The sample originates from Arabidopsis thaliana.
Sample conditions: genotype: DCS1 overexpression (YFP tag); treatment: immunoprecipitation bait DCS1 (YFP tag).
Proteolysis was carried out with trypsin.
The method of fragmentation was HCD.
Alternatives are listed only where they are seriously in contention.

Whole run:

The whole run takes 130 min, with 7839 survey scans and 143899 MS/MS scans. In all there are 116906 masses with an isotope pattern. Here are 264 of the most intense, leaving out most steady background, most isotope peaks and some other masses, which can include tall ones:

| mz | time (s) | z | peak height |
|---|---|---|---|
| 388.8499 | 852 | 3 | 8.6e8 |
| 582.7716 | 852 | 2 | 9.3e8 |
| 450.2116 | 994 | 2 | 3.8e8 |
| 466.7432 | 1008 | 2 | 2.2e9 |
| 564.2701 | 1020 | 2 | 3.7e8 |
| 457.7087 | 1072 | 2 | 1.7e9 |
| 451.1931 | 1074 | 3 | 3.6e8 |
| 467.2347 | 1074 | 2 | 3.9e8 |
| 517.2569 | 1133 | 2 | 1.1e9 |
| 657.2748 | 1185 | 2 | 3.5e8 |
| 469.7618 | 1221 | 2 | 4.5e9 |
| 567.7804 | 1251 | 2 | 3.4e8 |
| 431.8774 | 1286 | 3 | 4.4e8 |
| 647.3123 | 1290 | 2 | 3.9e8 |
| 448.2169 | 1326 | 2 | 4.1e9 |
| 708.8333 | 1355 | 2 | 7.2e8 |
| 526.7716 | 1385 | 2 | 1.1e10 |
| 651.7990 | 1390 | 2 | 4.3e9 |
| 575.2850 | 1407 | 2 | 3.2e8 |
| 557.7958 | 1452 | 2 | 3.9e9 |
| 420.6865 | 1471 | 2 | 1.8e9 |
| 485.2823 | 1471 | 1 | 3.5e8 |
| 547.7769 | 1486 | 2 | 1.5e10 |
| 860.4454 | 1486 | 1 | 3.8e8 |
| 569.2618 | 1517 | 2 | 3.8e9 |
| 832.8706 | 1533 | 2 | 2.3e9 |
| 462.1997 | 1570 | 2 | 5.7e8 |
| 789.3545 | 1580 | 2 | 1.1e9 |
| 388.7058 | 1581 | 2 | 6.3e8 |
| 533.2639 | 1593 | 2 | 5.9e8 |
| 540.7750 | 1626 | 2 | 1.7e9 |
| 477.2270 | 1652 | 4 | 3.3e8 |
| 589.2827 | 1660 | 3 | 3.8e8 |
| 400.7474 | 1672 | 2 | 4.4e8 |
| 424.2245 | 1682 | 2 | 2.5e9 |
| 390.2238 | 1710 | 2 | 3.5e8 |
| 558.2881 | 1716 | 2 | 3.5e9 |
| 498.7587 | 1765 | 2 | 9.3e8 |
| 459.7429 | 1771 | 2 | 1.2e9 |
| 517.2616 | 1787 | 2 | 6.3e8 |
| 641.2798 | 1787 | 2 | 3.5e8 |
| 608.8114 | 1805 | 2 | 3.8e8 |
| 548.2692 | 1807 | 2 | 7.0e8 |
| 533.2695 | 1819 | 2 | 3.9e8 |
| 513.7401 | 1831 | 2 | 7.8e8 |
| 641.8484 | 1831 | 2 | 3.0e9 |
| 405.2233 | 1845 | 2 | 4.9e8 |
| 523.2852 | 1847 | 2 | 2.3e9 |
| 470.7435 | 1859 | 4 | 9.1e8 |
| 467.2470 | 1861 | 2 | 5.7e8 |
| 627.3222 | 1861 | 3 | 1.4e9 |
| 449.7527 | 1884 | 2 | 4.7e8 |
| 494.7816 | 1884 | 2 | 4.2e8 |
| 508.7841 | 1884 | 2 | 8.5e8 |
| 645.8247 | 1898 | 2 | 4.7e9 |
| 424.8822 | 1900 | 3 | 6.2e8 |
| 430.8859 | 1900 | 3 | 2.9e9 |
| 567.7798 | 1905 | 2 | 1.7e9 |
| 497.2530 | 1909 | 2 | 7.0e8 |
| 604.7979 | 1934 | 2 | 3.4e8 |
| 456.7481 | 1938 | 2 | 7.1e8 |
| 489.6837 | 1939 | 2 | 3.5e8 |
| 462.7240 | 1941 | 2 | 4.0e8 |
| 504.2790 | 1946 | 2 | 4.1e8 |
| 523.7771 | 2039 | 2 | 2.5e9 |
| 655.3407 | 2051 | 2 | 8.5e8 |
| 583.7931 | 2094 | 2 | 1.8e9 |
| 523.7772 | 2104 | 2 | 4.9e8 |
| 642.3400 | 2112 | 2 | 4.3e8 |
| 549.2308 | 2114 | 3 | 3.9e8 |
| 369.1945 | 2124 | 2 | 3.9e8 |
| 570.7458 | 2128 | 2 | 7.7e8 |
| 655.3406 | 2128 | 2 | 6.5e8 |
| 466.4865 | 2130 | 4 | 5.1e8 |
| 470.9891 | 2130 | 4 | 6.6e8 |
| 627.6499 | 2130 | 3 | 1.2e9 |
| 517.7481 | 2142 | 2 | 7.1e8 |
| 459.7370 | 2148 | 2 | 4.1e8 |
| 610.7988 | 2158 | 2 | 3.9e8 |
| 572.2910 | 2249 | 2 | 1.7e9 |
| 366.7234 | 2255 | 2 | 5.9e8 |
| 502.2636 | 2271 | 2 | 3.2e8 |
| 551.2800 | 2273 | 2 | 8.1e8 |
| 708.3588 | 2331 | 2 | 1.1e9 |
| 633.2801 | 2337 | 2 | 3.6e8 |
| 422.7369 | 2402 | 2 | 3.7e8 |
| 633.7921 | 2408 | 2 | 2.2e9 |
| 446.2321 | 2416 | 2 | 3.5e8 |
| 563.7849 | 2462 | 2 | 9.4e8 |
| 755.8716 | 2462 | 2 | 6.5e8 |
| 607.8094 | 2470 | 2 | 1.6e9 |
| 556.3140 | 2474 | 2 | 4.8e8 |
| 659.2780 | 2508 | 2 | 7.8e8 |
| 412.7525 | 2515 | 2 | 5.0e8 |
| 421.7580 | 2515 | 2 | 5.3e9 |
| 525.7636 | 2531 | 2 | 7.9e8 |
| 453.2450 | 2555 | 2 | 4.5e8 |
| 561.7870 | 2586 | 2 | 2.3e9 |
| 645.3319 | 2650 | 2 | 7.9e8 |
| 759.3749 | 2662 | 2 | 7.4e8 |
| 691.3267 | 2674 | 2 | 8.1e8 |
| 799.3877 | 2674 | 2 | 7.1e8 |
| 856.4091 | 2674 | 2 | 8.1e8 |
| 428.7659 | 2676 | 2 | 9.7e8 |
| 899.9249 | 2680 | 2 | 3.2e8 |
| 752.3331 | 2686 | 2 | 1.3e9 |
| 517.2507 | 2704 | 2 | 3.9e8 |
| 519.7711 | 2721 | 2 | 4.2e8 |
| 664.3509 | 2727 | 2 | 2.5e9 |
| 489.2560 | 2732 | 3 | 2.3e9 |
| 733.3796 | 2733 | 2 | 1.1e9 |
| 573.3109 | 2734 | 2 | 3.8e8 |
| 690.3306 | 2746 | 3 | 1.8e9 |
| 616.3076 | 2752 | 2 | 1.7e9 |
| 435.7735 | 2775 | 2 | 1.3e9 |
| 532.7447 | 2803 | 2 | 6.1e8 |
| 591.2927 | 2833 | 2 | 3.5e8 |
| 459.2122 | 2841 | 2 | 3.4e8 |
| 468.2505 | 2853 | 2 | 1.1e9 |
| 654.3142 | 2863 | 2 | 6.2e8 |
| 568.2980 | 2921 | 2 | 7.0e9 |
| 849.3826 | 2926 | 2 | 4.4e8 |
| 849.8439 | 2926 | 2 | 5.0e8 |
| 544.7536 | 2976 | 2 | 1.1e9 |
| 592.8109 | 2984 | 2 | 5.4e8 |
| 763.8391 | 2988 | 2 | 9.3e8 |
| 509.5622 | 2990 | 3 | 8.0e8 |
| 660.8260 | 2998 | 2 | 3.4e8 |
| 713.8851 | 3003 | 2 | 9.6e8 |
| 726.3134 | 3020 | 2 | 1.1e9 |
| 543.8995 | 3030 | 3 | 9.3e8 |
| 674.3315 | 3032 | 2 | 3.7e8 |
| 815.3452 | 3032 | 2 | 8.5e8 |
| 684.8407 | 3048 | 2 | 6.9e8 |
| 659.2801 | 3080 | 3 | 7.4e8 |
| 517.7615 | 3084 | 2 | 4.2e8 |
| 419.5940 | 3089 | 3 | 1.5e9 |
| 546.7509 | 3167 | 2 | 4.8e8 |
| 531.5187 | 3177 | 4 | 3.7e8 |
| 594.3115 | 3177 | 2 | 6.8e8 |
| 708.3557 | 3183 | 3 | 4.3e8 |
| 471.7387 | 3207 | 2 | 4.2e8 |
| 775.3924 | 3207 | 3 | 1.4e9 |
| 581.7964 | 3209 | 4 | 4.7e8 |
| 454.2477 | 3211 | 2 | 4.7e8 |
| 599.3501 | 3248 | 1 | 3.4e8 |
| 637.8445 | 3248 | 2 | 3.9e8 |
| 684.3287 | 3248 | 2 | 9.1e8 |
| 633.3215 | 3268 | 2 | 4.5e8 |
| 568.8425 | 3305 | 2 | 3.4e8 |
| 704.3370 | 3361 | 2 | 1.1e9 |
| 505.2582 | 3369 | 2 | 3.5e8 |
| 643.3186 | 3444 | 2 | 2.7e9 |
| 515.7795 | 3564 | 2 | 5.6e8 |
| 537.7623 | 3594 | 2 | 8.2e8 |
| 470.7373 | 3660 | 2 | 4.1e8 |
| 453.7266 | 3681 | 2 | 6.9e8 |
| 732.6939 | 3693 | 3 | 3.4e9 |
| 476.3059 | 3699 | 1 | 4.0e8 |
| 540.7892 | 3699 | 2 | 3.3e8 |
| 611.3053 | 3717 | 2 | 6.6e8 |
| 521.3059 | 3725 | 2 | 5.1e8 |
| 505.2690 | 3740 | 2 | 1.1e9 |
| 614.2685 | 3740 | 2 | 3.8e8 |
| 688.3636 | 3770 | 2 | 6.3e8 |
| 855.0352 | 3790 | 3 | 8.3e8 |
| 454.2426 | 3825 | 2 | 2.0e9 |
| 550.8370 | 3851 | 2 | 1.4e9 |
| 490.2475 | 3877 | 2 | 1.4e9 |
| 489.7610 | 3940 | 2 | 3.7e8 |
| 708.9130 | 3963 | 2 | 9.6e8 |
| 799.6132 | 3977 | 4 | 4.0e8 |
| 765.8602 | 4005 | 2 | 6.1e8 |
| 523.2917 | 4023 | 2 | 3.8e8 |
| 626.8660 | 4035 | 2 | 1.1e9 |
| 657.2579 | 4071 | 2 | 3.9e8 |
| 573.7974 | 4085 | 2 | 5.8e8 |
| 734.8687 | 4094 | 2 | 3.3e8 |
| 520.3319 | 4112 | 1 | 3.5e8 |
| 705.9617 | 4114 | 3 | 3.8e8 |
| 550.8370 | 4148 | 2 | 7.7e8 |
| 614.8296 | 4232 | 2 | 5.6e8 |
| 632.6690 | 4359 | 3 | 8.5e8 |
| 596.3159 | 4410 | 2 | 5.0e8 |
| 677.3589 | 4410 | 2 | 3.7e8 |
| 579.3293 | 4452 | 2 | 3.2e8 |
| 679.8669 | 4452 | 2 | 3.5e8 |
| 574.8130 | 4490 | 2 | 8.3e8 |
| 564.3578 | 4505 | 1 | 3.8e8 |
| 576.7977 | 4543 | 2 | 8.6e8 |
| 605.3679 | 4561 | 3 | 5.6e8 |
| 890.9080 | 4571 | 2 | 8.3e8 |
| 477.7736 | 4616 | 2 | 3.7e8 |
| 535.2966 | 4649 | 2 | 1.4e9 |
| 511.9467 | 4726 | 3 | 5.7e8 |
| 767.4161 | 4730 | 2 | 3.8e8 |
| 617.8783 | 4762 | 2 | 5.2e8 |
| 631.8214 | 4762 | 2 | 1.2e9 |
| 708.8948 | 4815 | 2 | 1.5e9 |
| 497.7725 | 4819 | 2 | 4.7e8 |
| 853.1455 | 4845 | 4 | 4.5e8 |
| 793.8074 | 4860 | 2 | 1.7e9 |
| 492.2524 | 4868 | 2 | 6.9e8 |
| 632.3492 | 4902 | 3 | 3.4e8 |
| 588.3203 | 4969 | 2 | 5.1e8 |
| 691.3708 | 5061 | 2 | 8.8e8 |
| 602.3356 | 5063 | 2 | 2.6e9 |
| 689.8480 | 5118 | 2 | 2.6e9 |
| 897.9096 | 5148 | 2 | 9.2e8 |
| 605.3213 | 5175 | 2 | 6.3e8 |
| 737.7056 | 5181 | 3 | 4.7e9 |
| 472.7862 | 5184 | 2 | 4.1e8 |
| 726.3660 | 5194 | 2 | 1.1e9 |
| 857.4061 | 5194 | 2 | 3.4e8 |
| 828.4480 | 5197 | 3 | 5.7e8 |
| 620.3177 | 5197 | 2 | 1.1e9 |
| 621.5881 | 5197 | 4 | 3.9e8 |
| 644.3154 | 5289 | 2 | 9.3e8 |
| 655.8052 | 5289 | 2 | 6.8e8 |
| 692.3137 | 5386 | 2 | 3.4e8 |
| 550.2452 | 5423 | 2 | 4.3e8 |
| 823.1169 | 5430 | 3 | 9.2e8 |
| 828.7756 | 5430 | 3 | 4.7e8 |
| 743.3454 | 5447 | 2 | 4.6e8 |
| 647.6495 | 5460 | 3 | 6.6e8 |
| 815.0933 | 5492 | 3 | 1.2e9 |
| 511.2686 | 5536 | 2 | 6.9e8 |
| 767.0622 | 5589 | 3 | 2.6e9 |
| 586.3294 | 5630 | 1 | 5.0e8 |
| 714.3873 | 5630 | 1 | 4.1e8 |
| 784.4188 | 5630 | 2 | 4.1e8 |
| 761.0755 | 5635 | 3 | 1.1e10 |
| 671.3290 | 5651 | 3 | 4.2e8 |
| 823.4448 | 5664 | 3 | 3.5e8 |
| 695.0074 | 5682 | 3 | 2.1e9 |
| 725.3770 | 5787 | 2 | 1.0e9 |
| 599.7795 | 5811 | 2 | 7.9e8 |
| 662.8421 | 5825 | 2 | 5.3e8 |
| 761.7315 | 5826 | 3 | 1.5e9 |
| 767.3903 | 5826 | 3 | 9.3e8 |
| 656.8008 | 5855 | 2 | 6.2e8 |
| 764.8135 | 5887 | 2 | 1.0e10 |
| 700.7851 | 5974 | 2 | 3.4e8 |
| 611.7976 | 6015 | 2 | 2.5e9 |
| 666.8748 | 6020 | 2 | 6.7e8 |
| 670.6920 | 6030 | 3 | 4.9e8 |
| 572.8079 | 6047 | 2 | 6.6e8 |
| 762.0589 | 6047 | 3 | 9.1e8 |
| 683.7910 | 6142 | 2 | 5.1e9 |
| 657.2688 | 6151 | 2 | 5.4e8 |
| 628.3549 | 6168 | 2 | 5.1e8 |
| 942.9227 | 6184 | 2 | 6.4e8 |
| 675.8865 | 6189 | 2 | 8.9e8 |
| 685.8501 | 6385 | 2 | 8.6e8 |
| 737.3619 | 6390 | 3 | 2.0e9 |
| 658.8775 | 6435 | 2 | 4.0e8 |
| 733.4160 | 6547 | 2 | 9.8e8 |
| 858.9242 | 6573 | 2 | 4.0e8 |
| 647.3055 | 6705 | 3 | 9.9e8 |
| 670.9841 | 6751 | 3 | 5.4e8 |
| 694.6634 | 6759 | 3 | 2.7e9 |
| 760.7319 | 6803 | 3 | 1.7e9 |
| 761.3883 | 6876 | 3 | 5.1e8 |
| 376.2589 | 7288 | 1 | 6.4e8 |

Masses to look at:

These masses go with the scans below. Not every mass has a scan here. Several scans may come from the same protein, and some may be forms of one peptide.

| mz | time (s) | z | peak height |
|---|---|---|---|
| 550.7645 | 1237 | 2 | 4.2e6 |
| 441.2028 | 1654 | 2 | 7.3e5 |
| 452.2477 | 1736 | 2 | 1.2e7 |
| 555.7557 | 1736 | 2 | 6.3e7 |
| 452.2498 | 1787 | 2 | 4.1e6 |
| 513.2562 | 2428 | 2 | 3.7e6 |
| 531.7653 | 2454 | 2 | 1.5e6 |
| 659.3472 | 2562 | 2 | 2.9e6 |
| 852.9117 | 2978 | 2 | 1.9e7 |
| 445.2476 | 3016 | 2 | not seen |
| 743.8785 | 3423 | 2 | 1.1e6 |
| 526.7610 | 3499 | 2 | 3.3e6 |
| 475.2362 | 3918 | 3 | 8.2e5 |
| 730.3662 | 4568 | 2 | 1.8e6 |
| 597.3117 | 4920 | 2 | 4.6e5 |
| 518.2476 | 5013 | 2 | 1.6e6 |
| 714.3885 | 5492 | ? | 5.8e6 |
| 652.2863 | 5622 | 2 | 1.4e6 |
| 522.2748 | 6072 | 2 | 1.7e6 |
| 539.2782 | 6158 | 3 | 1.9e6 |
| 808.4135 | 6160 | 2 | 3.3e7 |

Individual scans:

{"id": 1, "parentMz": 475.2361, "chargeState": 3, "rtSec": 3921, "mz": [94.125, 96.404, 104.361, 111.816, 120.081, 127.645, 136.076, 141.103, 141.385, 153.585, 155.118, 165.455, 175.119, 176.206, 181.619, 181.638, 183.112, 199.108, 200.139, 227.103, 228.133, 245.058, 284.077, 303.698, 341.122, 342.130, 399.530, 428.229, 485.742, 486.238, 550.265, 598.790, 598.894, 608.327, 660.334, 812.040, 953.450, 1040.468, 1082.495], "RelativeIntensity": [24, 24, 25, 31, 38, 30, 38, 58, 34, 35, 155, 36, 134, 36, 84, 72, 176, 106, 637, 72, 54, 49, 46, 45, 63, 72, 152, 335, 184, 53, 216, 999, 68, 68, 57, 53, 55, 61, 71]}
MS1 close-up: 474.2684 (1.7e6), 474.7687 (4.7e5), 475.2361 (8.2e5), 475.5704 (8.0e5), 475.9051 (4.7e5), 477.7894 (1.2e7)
Explained peaks: imm(F) (120.081); y1 (175.119); internal PE-CO (199.108); a2 (200.139); internal PE (227.103); b2 (228.133); internal PED (342.130); y9 3+ (399.530); y6 2+ (428.229); y7 2+ (485.742); y8 2+ (550.265); y9 2+ (598.790); y4-NH3 (608.327); y7-NH3 (953.450); y8-NH3 (1082.495)
Top hit: NLPEDTEFFRR
Conf.: high
Protein: Beta-amylase 3, chloroplastic (BAM3, O23553)

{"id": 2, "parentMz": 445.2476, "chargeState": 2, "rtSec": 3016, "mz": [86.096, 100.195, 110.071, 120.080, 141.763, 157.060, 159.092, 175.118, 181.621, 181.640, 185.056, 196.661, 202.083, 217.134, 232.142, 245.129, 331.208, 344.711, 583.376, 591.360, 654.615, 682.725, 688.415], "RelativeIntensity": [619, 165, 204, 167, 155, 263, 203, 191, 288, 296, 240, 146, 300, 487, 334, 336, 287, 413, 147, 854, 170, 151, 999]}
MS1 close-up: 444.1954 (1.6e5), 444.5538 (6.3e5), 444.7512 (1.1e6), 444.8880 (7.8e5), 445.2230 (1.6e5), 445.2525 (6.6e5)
Explained peaks: imm(L/I) (86.096); imm(F) (120.080); y1 (175.118); b2-NH3 (185.056); b2 (202.083); internal PF-CO (217.134); y2 (232.142); internal PF (245.129); y3 (331.208); y6 2+ (344.711); y5 (591.360); y6 (688.415)
Top hit: SNPFIVGR
Conf.: low
Not ruled out: SNPFLVGR, low
Protein: Anthranilate synthase beta subunit 1, chloroplastic (ASB1, Q42565) (or a close relative)

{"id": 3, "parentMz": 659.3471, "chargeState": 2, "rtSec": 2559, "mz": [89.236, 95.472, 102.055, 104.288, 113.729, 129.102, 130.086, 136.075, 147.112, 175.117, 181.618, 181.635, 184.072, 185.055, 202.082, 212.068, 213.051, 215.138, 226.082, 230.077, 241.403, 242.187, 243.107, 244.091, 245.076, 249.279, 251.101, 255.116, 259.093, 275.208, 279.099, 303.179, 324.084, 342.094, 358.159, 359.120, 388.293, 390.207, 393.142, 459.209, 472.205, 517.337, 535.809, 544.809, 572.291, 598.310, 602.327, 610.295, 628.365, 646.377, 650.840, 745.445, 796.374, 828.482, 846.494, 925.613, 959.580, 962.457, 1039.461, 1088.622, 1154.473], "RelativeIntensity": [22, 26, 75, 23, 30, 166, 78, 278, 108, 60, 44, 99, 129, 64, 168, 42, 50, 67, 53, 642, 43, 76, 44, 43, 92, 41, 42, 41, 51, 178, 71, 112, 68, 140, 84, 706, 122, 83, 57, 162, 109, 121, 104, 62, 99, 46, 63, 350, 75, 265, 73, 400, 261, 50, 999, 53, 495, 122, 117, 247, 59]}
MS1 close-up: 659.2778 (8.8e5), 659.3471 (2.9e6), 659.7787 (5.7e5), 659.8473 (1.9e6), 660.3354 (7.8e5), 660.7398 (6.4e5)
Explained peaks: imm(E) (102.055); y1-H2O (129.102); y1-NH3 (130.086); y1 (147.112); a2 (202.082); b2-H2O (212.068); b2-NH3 (213.051); internal LT (215.138); b2 (230.077); internal LK (242.187); internal DE (245.076); internal EE (259.093); y2 (275.208); b3-NH3 (342.094); internal DEL (358.159); b3 (359.120); y3 (388.293); internal DELT (459.209); b4 (472.205); y4 (517.337); y9-H2O 2+ (535.809); y9 2+ (544.809); y10 2+ (602.327); y5-H2O (628.365); y5 (646.377); precursor-NH3 2+ (650.840); y6 (745.445); y7-H2O (828.482); y7 (846.494); y8 (959.580); y9 (1088.622)
Top hit: NDELTVEELKK
Conf.: high
Protein: Anthranilate synthase beta subunit 1, chloroplastic (ASB1, Q42565)

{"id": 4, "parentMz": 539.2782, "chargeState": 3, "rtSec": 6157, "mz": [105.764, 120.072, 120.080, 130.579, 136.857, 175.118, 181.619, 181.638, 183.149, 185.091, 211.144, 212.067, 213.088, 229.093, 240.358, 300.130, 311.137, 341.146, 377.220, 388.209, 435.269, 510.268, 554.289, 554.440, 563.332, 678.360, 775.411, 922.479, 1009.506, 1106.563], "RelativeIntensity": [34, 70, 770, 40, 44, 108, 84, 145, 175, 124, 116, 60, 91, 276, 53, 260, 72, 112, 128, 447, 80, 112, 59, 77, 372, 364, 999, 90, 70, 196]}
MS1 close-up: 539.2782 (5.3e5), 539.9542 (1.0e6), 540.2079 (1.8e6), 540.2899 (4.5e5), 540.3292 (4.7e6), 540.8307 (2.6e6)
Explained peaks: imm(F) (120.080); y1 (175.118); internal PI-CO (183.149); internal PS (185.091); internal PI (211.144); b2-NH3 (212.067); internal PD (213.088); b2 (229.093); b3 (300.130); internal PDQ (341.146); y6 2+ (388.209); y3 (435.269); b5 (510.268); y4 (563.332); y5 (678.360); y6 (775.411); y7 (922.479); y8 (1009.506); y9 (1106.563)
Top hit: NNAPIPSFPDQLFR
Conf.: high
Protein: Polyadenylate-binding protein RBP45B (RBP45B, Q9SAB3)

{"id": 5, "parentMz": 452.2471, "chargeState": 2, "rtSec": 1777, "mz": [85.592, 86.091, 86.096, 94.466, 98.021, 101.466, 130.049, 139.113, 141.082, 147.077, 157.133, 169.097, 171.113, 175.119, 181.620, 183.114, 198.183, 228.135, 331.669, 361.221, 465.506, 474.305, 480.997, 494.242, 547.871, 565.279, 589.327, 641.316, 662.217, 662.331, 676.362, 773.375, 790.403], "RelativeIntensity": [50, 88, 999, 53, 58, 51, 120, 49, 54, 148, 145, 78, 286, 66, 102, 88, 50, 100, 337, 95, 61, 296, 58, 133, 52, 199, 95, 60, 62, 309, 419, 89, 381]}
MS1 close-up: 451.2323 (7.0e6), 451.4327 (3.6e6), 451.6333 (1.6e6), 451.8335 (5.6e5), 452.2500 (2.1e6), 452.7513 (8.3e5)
Explained peaks: imm(L/I) (86.096); y1 (175.119); b2 (228.135); y3 (361.221); y4 (474.305); y5 (589.327); y6 (676.362); y7-NH3 (773.375); y7 (790.403)
Top hit: INSDLVSR
Conf.: high
Protein: Kinesin-like protein KIN-14E (KIN14E, Q9FHN8)

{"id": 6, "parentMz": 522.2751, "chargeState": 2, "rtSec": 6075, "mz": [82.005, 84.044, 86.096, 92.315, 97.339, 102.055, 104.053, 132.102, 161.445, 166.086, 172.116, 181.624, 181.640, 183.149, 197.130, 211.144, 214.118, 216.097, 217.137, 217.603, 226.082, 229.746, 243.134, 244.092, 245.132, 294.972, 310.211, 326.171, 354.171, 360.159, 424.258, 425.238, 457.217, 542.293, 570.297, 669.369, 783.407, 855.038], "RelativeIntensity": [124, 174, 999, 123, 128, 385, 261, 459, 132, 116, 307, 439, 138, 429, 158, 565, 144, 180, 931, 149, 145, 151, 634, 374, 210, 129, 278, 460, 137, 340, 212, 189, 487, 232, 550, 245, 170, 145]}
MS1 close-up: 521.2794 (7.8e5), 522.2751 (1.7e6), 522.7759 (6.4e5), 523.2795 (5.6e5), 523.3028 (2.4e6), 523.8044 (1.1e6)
Explained peaks: imm(E-H2O) (84.044); imm(L/I) (86.096); imm(E) (102.055); imm(M) (104.053); y1 (132.102); internal PI-CO (183.149); internal PI (211.144); internal VN (214.118); internal NE-CO (216.097); a2 (217.137); internal NE-H2O (226.082); y2-H2O (243.134); internal NE (244.092); b2 (245.132); internal PIV (310.211); internal IDP (326.171); b3 (360.159); internal PIVN (424.258); internal DPIV (425.238); b4 (457.217); b5 (570.297); b6 (669.369); b7 (783.407)
Top hit: MIDPIVNEL
Conf.: high
Protein: Thioredoxin M1, chloroplastic (At1g03680, O48737)

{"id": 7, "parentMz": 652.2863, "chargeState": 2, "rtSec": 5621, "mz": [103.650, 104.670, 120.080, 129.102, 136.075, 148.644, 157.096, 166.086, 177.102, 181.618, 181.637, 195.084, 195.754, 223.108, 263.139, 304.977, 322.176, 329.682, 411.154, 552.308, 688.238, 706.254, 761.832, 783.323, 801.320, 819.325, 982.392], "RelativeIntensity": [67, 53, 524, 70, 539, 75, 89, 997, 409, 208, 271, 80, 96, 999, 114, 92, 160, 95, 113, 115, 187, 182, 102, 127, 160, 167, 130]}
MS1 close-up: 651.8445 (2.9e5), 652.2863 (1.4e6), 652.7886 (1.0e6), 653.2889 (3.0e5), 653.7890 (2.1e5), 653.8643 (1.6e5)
Explained peaks: imm(F) (120.080); internal VG-CO (129.102); imm(Y) (136.075); internal VG (157.096); y1 (166.086); y2 (223.108); internal YV (263.139); y3 (322.176); b7-H2O (688.238); b7 (706.254); b8-H2O (801.320); b9 (982.392)
Top hit: EDTTGSDLYVGF
Conf.: fairly high
Protein: Beta-amylase 3, chloroplastic (BAM3, O23553)

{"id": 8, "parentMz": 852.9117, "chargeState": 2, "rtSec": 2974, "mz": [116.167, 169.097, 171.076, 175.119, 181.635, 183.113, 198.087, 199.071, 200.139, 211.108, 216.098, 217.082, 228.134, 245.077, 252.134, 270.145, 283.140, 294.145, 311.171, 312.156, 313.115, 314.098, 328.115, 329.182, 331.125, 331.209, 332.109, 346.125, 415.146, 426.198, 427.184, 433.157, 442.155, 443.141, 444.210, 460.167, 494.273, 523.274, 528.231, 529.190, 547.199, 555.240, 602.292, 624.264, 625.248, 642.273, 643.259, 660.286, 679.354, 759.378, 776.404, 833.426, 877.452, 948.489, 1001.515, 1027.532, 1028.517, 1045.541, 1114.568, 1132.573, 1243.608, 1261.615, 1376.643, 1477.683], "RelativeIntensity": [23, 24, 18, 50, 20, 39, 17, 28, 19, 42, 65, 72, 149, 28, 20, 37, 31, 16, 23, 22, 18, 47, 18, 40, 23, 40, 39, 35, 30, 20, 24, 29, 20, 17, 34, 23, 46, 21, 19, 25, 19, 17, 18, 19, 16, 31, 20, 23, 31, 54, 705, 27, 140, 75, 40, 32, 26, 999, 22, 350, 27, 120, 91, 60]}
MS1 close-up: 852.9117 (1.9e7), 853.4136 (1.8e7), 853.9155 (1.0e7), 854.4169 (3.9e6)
Explained peaks: internal PA (169.097); y1 (175.119); internal NT-H2O (198.087); internal TD-H2O (199.071); a2 (200.139); b2-NH3 (211.108); internal NT (216.098); internal TD (217.082); b2 (228.134); internal DE (245.077); internal PAT-H2O (252.134); internal PAT (270.145); internal PGQ (283.140); b3-H2O (311.171); b3-NH3 (312.156); internal NTD-H2O (313.115); internal DES-H2O (314.098); internal TDE-H2O (328.115); b3 (329.182); internal NTD (331.125); y3 (331.209); internal DES (332.109); internal TDE (346.125); b4-H2O (426.198); b4-NH3 (427.184); internal TDES (433.157); b4 (444.210); internal NTDE (460.167); y4 (494.273); y10 2+ (523.274); b5-H2O (555.240); internal PGQYGV (602.292); b6-H2O (642.273); b6-NH3 (643.259); b6 (660.286); y6 (679.354); y7-NH3 (759.378); y7 (776.404); y8 (877.452); y9 (948.489); y10-H2O (1027.532); y10-NH3 (1028.517); y10 (1045.541); y11-H2O (1114.568); y11 (1132.573); y12-H2O (1243.608); y12 (1261.615); y13 (1376.643); y14 (1477.683)
Top hit: LNTDESPATPGQYGVR
Conf.: high
Protein: Thioredoxin M1, chloroplastic (At1g03680, O48737)

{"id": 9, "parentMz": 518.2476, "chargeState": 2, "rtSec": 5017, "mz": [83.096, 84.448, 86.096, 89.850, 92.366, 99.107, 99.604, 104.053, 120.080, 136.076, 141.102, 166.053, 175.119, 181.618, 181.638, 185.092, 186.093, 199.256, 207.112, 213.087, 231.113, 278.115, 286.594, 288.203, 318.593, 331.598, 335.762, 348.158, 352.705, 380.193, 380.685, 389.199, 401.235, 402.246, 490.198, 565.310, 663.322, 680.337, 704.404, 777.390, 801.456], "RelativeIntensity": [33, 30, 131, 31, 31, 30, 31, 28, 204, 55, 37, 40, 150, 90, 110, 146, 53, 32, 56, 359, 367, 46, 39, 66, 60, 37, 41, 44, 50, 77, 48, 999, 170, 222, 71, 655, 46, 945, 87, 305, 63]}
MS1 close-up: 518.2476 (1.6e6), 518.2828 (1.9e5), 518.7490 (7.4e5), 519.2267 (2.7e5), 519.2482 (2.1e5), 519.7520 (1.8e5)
Explained peaks: imm(L/I) (86.096); imm(F) (120.080); imm(Y) (136.076); y1 (175.119); internal PD-CO (185.092); internal PD (213.087); a2 (231.113); internal YN (278.115); y2 (288.203); y6-H2O 2+ (380.193); y6-NH3 2+ (380.685); y6 2+ (389.199); y3 (402.246); y4 (565.310); y5 (680.337); y6 (777.390)
Top hit: [-17.0265]-QFPDYNIR
Conf.: high
Protein: hypothetical protein (At5g61220, A0A384KR66)

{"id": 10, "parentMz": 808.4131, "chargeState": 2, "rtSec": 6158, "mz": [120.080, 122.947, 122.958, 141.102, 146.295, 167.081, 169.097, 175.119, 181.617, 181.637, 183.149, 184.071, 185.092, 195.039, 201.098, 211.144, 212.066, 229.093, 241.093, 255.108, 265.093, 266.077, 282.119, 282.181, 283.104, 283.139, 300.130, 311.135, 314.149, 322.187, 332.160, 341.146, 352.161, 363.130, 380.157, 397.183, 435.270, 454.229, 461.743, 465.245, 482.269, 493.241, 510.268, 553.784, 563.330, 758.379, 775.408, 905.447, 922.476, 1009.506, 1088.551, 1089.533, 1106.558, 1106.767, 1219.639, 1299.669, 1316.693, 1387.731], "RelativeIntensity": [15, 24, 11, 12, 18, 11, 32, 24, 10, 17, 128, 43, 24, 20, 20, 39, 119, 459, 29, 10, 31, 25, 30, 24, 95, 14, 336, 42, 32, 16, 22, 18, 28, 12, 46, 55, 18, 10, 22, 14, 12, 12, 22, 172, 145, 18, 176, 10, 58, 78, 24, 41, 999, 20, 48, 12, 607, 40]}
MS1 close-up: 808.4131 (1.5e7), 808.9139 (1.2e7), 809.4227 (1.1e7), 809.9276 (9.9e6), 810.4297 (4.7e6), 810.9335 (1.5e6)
Same neutral mass as scan 4, in a different charge state and at about the same time. Shared peaks include scan 4's b5, y1, y3, y4, y6, y7, y8 and y9.
Explained peaks: imm(F) (120.080); internal AP-CO (141.102); internal PS-H2O (167.081); internal AP (169.097); y1 (175.119); internal PI-CO (183.149); internal PS (185.092); a2 (201.098); internal PI (211.144); b2-NH3 (212.066); b2 (229.093); b3-H2O (282.119); internal API (282.181); b3-NH3 (283.104); internal NAP (283.139); b3 (300.130); internal PSF-H2O (314.149); y2 (322.187); internal PSF (332.160); internal PDQ (341.146); b4-NH3 (380.157); b4 (397.183); y3 (435.270); internal PDQL (454.229); y7 2+ (461.743); a5 (482.269); b5-NH3 (493.241); b5 (510.268); y9 2+ (553.784); y4 (563.330); y6-NH3 (758.379); y6 (775.408); y7-NH3 (905.447); y7 (922.476); y8 (1009.506); y9-H2O (1088.551); y9-NH3 (1089.533); y9 (1106.558); y10 (1219.639); y11-NH3 (1299.669); y11 (1316.693); y12 (1387.731)
Top hit: NNAPIPSFPDQLFR
Conf.: high
Protein: Polyadenylate-binding protein RBP45B (RBP45B, Q9SAB3)

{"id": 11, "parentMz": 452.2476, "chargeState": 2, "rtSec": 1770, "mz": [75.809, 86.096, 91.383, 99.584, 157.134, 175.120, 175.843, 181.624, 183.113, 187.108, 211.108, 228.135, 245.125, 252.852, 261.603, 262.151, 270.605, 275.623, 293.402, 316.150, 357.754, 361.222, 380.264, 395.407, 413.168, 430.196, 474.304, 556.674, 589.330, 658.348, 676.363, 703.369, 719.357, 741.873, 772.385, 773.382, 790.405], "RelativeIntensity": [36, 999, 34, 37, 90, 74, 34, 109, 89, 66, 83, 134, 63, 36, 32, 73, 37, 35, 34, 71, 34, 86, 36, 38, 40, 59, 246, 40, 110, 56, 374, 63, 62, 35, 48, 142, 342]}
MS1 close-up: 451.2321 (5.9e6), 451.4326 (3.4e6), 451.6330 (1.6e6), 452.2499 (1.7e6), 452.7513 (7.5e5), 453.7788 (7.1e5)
Same precursor as scan 5 and at about the same time. Recurring here: scan 5's b2, y1, y3, y4, y5, y6 and y7.
Explained peaks: imm(L/I) (86.096); y1 (175.120); internal VS (187.108); b2-NH3 (211.108); b2 (228.135); y2-NH3 (245.125); y2 (262.151); internal SDL (316.150); y3 (361.222); b4-NH3 (413.168); b4 (430.196); y4 (474.304); y5 (589.330); y6-H2O (658.348); y6 (676.363); y7-NH3 (773.382); y7 (790.405)
Top hit: INSDLVSR
Conf.: high
Protein: Kinesin-like protein KIN-14E (KIN14E, Q9FHN8)

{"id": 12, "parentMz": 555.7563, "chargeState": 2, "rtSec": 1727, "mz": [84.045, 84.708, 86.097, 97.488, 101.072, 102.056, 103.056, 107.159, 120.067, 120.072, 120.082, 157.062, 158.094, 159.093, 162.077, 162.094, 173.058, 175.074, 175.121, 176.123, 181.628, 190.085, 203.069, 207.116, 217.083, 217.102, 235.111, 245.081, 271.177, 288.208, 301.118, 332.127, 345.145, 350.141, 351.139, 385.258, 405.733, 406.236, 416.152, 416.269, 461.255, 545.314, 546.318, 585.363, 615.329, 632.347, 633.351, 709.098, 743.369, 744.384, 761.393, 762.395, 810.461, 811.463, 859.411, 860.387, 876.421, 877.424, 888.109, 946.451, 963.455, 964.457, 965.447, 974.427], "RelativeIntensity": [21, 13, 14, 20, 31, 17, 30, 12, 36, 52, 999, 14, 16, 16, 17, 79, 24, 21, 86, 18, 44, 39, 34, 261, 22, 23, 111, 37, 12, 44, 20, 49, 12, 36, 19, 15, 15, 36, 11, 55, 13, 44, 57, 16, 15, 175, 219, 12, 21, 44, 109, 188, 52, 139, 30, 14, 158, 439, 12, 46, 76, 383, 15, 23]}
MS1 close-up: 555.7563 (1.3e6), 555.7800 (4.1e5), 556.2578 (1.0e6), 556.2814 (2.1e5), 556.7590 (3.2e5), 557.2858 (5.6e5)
Explained peaks: imm(E-H2O) (84.045); imm(L/I) (86.097); imm(Q) (101.072); imm(E) (102.056); imm(F) (120.082); y1-NH3 (158.094); internal SD-CO (175.074); y1 (175.121); y1 M+1 (176.123); internal SD (203.069); a2 (207.116); b2-H2O (217.102); b2 (235.111); internal DE (245.081); y2 (288.208); b3-H2O (332.127); internal SEQ (345.145); b3 (350.141); y3 (416.269); y4 (545.314); y5 (632.347); y6 (761.393); y7 (876.421); y8 (963.455)
Top hit: FSDESEQIR
Conf.: high
Protein: Polyadenylate-binding protein RBP45B (RBP45B, Q9SAB3)

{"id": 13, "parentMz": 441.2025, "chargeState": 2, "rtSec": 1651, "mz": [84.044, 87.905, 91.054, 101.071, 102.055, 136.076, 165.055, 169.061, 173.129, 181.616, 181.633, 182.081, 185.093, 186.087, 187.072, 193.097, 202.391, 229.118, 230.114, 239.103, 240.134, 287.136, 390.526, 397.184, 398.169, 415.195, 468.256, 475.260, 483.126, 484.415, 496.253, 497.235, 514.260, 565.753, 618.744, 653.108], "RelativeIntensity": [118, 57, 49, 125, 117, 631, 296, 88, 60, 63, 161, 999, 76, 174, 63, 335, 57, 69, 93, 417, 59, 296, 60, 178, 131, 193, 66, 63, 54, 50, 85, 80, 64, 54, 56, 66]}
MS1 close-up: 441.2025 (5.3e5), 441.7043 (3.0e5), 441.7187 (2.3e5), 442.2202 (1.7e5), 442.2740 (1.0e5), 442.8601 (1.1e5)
Explained peaks: imm(E-H2O) (84.044); a1 (101.071); imm(E) (102.055); imm(Y) (136.076); internal EG-H2O (169.061); y1 (182.081); internal GQ (186.087); internal EG (187.072); internal VE (229.118); b2 (230.114); y2 (239.103); b3 (287.136); b4-H2O (397.184); b4-NH3 (398.169); b4 (415.195); b5-H2O (496.253); b5-NH3 (497.235); b5 (514.260)
Top hit: QTGQVEGY
Conf.: high
Protein: Polyadenylate-binding protein RBP45B (RBP45B, Q9SAB3)

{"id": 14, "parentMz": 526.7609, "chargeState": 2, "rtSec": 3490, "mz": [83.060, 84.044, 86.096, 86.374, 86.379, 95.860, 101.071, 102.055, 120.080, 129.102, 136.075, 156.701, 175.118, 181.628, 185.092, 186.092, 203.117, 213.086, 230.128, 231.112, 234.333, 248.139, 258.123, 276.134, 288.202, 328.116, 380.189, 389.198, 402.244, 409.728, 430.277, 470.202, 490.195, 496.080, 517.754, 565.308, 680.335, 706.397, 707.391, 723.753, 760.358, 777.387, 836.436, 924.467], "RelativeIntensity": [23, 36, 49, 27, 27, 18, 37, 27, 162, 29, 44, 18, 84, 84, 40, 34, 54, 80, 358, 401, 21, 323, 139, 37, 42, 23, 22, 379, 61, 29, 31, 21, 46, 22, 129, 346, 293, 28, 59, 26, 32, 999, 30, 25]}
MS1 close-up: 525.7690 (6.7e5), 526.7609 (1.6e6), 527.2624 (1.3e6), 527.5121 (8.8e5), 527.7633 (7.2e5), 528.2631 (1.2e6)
Relative to scan 9, this peptide measures about 17.03 Da heavier. Recurring here: scan 9's y1, y2, y3, y4, y5, y6 and y6 2+.
Explained peaks: imm(Q-NH3) (84.044); imm(L/I) (86.096); a1 (101.071); imm(F) (120.080); imm(Y) (136.075); y1 (175.118); internal PD-CO (185.092); internal PD (213.086); a2 (248.139); b2-H2O (258.123); b2 (276.134); y2 (288.202); y6-H2O 2+ (380.189); y6 2+ (389.198); y3 (402.244); b4-H2O (470.202); internal PDYN (490.195); precursor-H2O 2+ (517.754); y4 (565.308); y5 (680.335); y6-NH3 (760.358); y6 (777.387); y7 (924.467)
Top hit: QFPDYNIR
Conf.: high
Protein: hypothetical protein (At5g61220, A0A384KR66)

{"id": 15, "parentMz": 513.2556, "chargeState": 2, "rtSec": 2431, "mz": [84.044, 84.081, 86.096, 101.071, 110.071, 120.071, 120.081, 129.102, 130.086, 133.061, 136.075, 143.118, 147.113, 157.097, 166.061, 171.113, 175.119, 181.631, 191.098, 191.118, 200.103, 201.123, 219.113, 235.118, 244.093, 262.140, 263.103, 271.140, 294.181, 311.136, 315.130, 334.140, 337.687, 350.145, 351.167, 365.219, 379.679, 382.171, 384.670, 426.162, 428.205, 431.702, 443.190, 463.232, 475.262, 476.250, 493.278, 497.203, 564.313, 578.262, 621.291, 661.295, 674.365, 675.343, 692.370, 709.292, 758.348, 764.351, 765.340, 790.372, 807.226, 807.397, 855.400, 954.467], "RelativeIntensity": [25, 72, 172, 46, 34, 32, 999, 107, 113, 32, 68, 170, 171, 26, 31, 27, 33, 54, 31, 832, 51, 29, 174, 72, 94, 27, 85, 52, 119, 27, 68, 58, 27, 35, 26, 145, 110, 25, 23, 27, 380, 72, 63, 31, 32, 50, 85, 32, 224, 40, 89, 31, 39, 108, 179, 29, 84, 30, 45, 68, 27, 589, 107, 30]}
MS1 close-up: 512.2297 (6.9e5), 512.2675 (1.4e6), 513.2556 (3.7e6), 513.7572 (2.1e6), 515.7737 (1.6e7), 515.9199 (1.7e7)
Explained peaks: imm(Q-NH3) (84.044); imm(K-NH3) (84.081); imm(Q) (101.071); imm(F) (120.081); y1-H2O (129.102); y1-NH3 (130.086); y1 (147.113); a2 (191.118); internal QA (200.103); b2 (219.113); internal DQ (244.093); internal FD (263.103); internal AQA (271.140); y2 (294.181); internal DQA (315.130); b3 (334.140); y3 (365.219); internal DQAQ (443.190); y4-H2O (475.262); y4-NH3 (476.250); y4 (493.278); y5 (564.313); b6 (661.295); y6-NH3 (675.343); y6 (692.370); y7-NH3 (790.372); y7 (807.397); y8 (954.467)
Top hit: AFDQAQAFK
Conf.: high
Protein: Signal recognition particle subunit SRP54 3 (SRP-54C, P49967)

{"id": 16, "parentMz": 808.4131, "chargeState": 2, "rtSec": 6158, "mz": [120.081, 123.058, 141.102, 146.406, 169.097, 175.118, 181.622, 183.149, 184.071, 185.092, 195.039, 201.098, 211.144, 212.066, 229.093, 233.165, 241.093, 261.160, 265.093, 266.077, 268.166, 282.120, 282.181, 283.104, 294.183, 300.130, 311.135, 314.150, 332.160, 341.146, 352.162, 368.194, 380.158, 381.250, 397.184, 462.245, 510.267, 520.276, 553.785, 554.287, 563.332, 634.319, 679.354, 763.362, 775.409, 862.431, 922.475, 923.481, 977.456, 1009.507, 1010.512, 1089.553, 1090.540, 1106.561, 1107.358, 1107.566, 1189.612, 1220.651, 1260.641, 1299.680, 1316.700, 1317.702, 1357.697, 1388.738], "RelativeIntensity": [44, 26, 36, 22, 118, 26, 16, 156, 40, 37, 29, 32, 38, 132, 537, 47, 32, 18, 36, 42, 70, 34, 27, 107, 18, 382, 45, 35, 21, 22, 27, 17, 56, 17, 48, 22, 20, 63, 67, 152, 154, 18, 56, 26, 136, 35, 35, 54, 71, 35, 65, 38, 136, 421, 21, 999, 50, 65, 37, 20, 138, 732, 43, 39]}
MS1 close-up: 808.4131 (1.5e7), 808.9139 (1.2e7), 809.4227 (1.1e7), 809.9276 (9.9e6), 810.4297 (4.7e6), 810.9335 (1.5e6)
Same precursor as scan 10 and at about the same time. The peaks in common include scan 10's y1, y4, y6, y7, y8, y9, y9 2+ and y11.
Explained peaks: imm(F) (120.081); internal AP-CO (141.102); internal AP (169.097); y1 (175.118); internal PI-CO (183.149); internal PS (185.092); a2 (201.098); internal PI (211.144); b2-NH3 (212.066); b2 (229.093); internal LF-CO (233.165); internal LF (261.160); b3-H2O (282.120); internal API (282.181); b3-NH3 (283.104); b3 (300.130); internal PSF-H2O (314.150); internal PSF (332.160); internal PDQ (341.146); b4-NH3 (380.158); b4 (397.184); b5 (510.267); y9 2+ (553.785); y4 (563.332); y6 (775.409); y7 (922.475); y8 (1009.507); y9 (1106.561); y11-NH3 (1299.680); y11 (1316.700)
Top hit: NNAPIPSFPDQLFR
Conf.: high
Protein: Polyadenylate-binding protein RBP45B (RBP45B, Q9SAB3)

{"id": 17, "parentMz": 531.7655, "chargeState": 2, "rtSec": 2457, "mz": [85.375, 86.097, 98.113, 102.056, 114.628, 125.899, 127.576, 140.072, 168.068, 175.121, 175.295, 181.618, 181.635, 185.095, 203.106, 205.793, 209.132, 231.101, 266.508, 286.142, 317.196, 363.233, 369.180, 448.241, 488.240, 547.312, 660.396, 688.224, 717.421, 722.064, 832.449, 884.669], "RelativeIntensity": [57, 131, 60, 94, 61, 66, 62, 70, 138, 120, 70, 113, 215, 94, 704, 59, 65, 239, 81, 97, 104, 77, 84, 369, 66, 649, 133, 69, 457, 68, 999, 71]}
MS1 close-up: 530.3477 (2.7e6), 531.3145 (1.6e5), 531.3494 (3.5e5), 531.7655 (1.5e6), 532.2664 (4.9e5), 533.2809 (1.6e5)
Explained peaks: imm(L/I) (86.097); imm(E) (102.056); y1 (175.121); a2 (203.106); b2 (231.101); internal DGL (286.142); y3 (317.196); y4 (448.241); y5 (547.312); y6 (660.396); y7 (717.421); y8 (832.449)
Top hit: TEDGLVMAAR
Conf.: high
Protein: Anthranilate synthase beta subunit 1, chloroplastic (ASB1, Q42565) (or a close relative)

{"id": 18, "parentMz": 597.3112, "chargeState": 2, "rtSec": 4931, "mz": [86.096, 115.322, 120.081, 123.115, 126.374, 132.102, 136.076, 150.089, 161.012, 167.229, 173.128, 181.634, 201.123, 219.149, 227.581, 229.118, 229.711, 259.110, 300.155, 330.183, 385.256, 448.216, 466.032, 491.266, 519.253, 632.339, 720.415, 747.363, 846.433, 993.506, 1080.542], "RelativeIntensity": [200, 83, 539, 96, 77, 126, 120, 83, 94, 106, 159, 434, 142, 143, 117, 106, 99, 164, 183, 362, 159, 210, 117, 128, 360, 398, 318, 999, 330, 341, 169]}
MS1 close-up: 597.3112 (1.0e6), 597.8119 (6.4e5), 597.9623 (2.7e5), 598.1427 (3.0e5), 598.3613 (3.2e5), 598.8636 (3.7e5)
Explained peaks: imm(L/I) (86.096); imm(F) (120.081); a2 (173.128); b2 (201.123); internal DL (229.118); internal DLA (300.155); b3-H2O (330.183); y4 (448.216); y5 (519.253); y6 (632.339); y7 (747.363); y8 (846.433); y9 (993.506); y10 (1080.542)
Top hit: LSFVDLAGSER
Conf.: high
Protein: Kinesin-like protein KIN-14E (KIN14E, Q9FHN8)

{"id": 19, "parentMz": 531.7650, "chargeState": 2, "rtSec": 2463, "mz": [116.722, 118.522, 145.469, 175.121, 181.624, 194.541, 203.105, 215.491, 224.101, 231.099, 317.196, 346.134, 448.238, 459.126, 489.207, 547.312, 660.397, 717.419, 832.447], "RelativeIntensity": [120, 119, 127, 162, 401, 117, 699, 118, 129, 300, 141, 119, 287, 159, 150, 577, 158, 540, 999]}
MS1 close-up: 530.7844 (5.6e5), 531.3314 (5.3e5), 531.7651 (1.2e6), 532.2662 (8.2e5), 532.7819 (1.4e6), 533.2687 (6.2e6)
The same precursor as scan 17 and at about the same time. Recurring here: that scan's b2, y1, y3, y4, y5, y6, y7 and y8.
Explained peaks: y1 (175.121); a2 (203.105); b2 (231.099); y3 (317.196); b3 (346.134); y4 (448.238); y5 (547.312); y6 (660.397); y7 (717.419); y8 (832.447)
Top hit: TEDGLVMAAR
Conf.: high
Protein: Anthranilate synthase beta subunit 1, chloroplastic (ASB1, Q42565) (or a close relative)

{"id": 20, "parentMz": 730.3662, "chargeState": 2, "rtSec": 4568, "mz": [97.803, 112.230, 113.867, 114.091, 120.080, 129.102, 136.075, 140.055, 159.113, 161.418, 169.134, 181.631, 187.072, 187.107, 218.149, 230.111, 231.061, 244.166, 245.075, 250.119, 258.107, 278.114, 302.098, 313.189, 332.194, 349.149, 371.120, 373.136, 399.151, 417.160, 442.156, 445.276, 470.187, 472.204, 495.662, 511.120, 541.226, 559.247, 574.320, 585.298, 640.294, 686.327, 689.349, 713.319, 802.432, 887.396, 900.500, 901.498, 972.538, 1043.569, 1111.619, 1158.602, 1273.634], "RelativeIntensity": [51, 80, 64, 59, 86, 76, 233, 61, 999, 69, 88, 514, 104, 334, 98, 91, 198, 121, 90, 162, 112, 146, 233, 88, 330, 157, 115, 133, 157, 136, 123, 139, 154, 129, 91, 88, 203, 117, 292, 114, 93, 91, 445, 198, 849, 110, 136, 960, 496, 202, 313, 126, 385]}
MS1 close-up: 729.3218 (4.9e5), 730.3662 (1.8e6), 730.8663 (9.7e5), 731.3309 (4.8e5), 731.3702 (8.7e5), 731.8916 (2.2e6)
Explained peaks: y1-H2O (129.102); a2 (159.113); internal DA (187.072); b2 (187.107); y2 (218.149); internal DD (231.061); internal DE (245.075); internal DAA (258.107); internal DDA (302.098); y3 (332.194); internal DDAA (373.136); b4-H2O (399.151); b4 (417.160); y4 (445.276); b5-H2O (470.187); internal DELN (472.204); b6-H2O (541.226); b6 (559.247); y5 (574.320); b7-H2O (640.294); y6 (689.349); y7 (802.432); y8 (901.498); y9 (972.538); y10 (1043.569); y11 (1158.602); y12 (1273.634)
Top hit: SVDDAAVIDELNAK
Conf.: high
Protein: Ubiquitin-activating enzyme E1 2 (UBA2, P92974)

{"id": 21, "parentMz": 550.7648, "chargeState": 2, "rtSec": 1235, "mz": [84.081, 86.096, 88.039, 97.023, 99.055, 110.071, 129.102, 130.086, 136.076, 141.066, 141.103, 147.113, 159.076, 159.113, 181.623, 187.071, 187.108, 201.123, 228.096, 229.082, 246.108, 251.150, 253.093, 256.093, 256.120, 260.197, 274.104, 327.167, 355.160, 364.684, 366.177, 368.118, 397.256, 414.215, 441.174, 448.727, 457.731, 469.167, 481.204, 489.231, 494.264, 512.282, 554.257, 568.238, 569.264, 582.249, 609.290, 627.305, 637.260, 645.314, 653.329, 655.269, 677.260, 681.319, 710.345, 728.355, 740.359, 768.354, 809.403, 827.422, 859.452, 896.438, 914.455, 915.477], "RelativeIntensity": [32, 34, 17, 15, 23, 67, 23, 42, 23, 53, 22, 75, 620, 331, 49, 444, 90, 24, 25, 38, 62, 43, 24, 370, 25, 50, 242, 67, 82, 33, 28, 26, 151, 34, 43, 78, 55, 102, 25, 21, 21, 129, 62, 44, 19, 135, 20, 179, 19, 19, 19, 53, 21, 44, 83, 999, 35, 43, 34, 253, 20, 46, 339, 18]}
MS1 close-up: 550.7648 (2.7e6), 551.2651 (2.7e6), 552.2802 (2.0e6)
Explained peaks: imm(K-NH3) (84.081); imm(L/I) (86.096); a1 (88.039); imm(H) (110.071); y1-H2O (129.102); y1-NH3 (130.086); y1 (147.113); a2 (159.076); internal SV-CO (159.113); b2 (187.071); internal SV (187.108); internal VT (201.123); a3 (246.108); internal HL (251.150); internal DH (253.093); b3-H2O (256.093); y2 (260.197); b3 (274.104); b4-H2O (355.160); y6 2+ (364.684); internal DHL (366.177); internal DDH (368.118); y3 (397.256); y7 2+ (414.215); y8-H2O 2+ (448.727); y8 2+ (457.731); internal TDDH (469.167); internal DDHL (481.204); y4 (512.282); y5 (627.305); y6-H2O (710.345); y6 (728.355); y7 (827.422); y8-H2O (896.438); y8 (914.455)
Top hit: DASVTDDHLK
Conf.: high
Protein: Polyadenylate-binding protein RBP45B (RBP45B, Q9SAB3)

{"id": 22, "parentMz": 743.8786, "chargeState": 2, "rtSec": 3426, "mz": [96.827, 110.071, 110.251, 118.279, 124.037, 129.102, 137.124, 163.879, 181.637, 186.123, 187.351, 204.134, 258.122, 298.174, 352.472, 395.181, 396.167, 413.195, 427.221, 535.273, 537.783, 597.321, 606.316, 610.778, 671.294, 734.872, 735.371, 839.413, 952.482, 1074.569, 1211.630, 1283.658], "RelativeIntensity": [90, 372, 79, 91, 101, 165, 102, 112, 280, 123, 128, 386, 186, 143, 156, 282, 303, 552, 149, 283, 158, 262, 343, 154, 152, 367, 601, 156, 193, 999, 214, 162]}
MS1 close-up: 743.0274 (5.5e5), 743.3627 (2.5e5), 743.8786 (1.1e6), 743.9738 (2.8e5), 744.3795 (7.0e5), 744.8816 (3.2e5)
Explained peaks: imm(H) (110.071); y1-H2O (129.102); y2-H2O (186.123); y2 (204.134); b2-H2O (258.122); b3-H2O (395.181); b3-NH3 (396.167); b3 (413.195); internal PESI (427.221); y5 (535.273); y10 2+ (537.783); y11-H2O 2+ (597.321); y11 2+ (606.316); precursor-H2O 2+ (734.872); precursor-NH3 2+ (735.371); b7 (839.413); b8 (952.482); y10 (1074.569); y11 (1211.630)
Top hit: QFHPESIITTEGK
Conf.: fairly high
Protein: Anthranilate synthase beta subunit 1, chloroplastic (ASB1, Q42565) (or a close relative)

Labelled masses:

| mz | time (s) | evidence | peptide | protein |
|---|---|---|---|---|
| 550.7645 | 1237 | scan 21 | DASVTDDHLK | RBP45B |
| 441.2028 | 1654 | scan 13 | QTGQVEGY | RBP45B |
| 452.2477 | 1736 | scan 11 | INSDLVSR | KIN14E |
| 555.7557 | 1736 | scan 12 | FSDESEQIR | RBP45B |
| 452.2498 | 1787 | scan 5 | INSDLVSR | KIN14E |
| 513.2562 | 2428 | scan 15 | AFDQAQAFK | SRP-54C |
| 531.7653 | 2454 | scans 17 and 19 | TEDGLVMAAR | ASB1 (or a close relative) |
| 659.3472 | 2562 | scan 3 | NDELTVEELKK | ASB1 |
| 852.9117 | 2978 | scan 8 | LNTDESPATPGQYGVR | At1g03680 |
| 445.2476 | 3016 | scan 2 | SNPFIVGR (I or L uncertain) | ASB1 (or a close relative) |
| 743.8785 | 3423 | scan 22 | QFHPESIITTEGK | ASB1 (or a close relative) |
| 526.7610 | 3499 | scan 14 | QFPDYNIR | hypothetical protein (A0A384KR66) |
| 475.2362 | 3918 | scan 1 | NLPEDTEFFRR | BAM3 |
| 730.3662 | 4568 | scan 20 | SVDDAAVIDELNAK | UBA2 |
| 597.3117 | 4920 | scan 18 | LSFVDLAGSER | KIN14E |
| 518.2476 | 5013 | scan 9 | [-17.0265]-QFPDYNIR | hypothetical protein (A0A384KR66) |
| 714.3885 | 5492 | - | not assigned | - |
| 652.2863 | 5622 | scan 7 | EDTTGSDLYVGF | BAM3 |
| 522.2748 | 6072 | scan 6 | MIDPIVNEL | At1g03680 |
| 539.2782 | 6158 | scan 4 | NNAPIPSFPDQLFR | RBP45B |
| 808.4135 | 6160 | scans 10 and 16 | NNAPIPSFPDQLFR | RBP45B |

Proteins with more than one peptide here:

- Scans 1 and 7: 2 peptides of Beta-amylase 3, chloroplastic (BAM3, O23553). These scans cover residues 316-326 and 522-533 of its 548 residues.
- Scans 2, 3, 17, 19 and 22: 4 peptides of Anthranilate synthase beta subunit 1, chloroplastic (ASB1, Q42565). These scans cover residues 104-114, 196-203, 225-234 and 245-257 of its 276 residues. 3 of the peptides could also come from a close relative.
- Scans 4, 10, 12, 13, 16 and 21: 4 peptides of Polyadenylate-binding protein RBP45B (RBP45B, Q9SAB3). These scans cover residues 98-105, 124-137, 204-212 and 269-278 of its 405 residues.
- Scans 5, 11 and 18: 2 peptides of Kinesin-like protein KIN-14E (KIN14E, Q9FHN8). These scans cover residues 127-134 and 1111-1121 of its 1260 residues.
- Scans 6 and 8: 2 peptides of Thioredoxin M1, chloroplastic (At1g03680, O48737). These scans cover residues 109-117 and 130-145 of its 179 residues.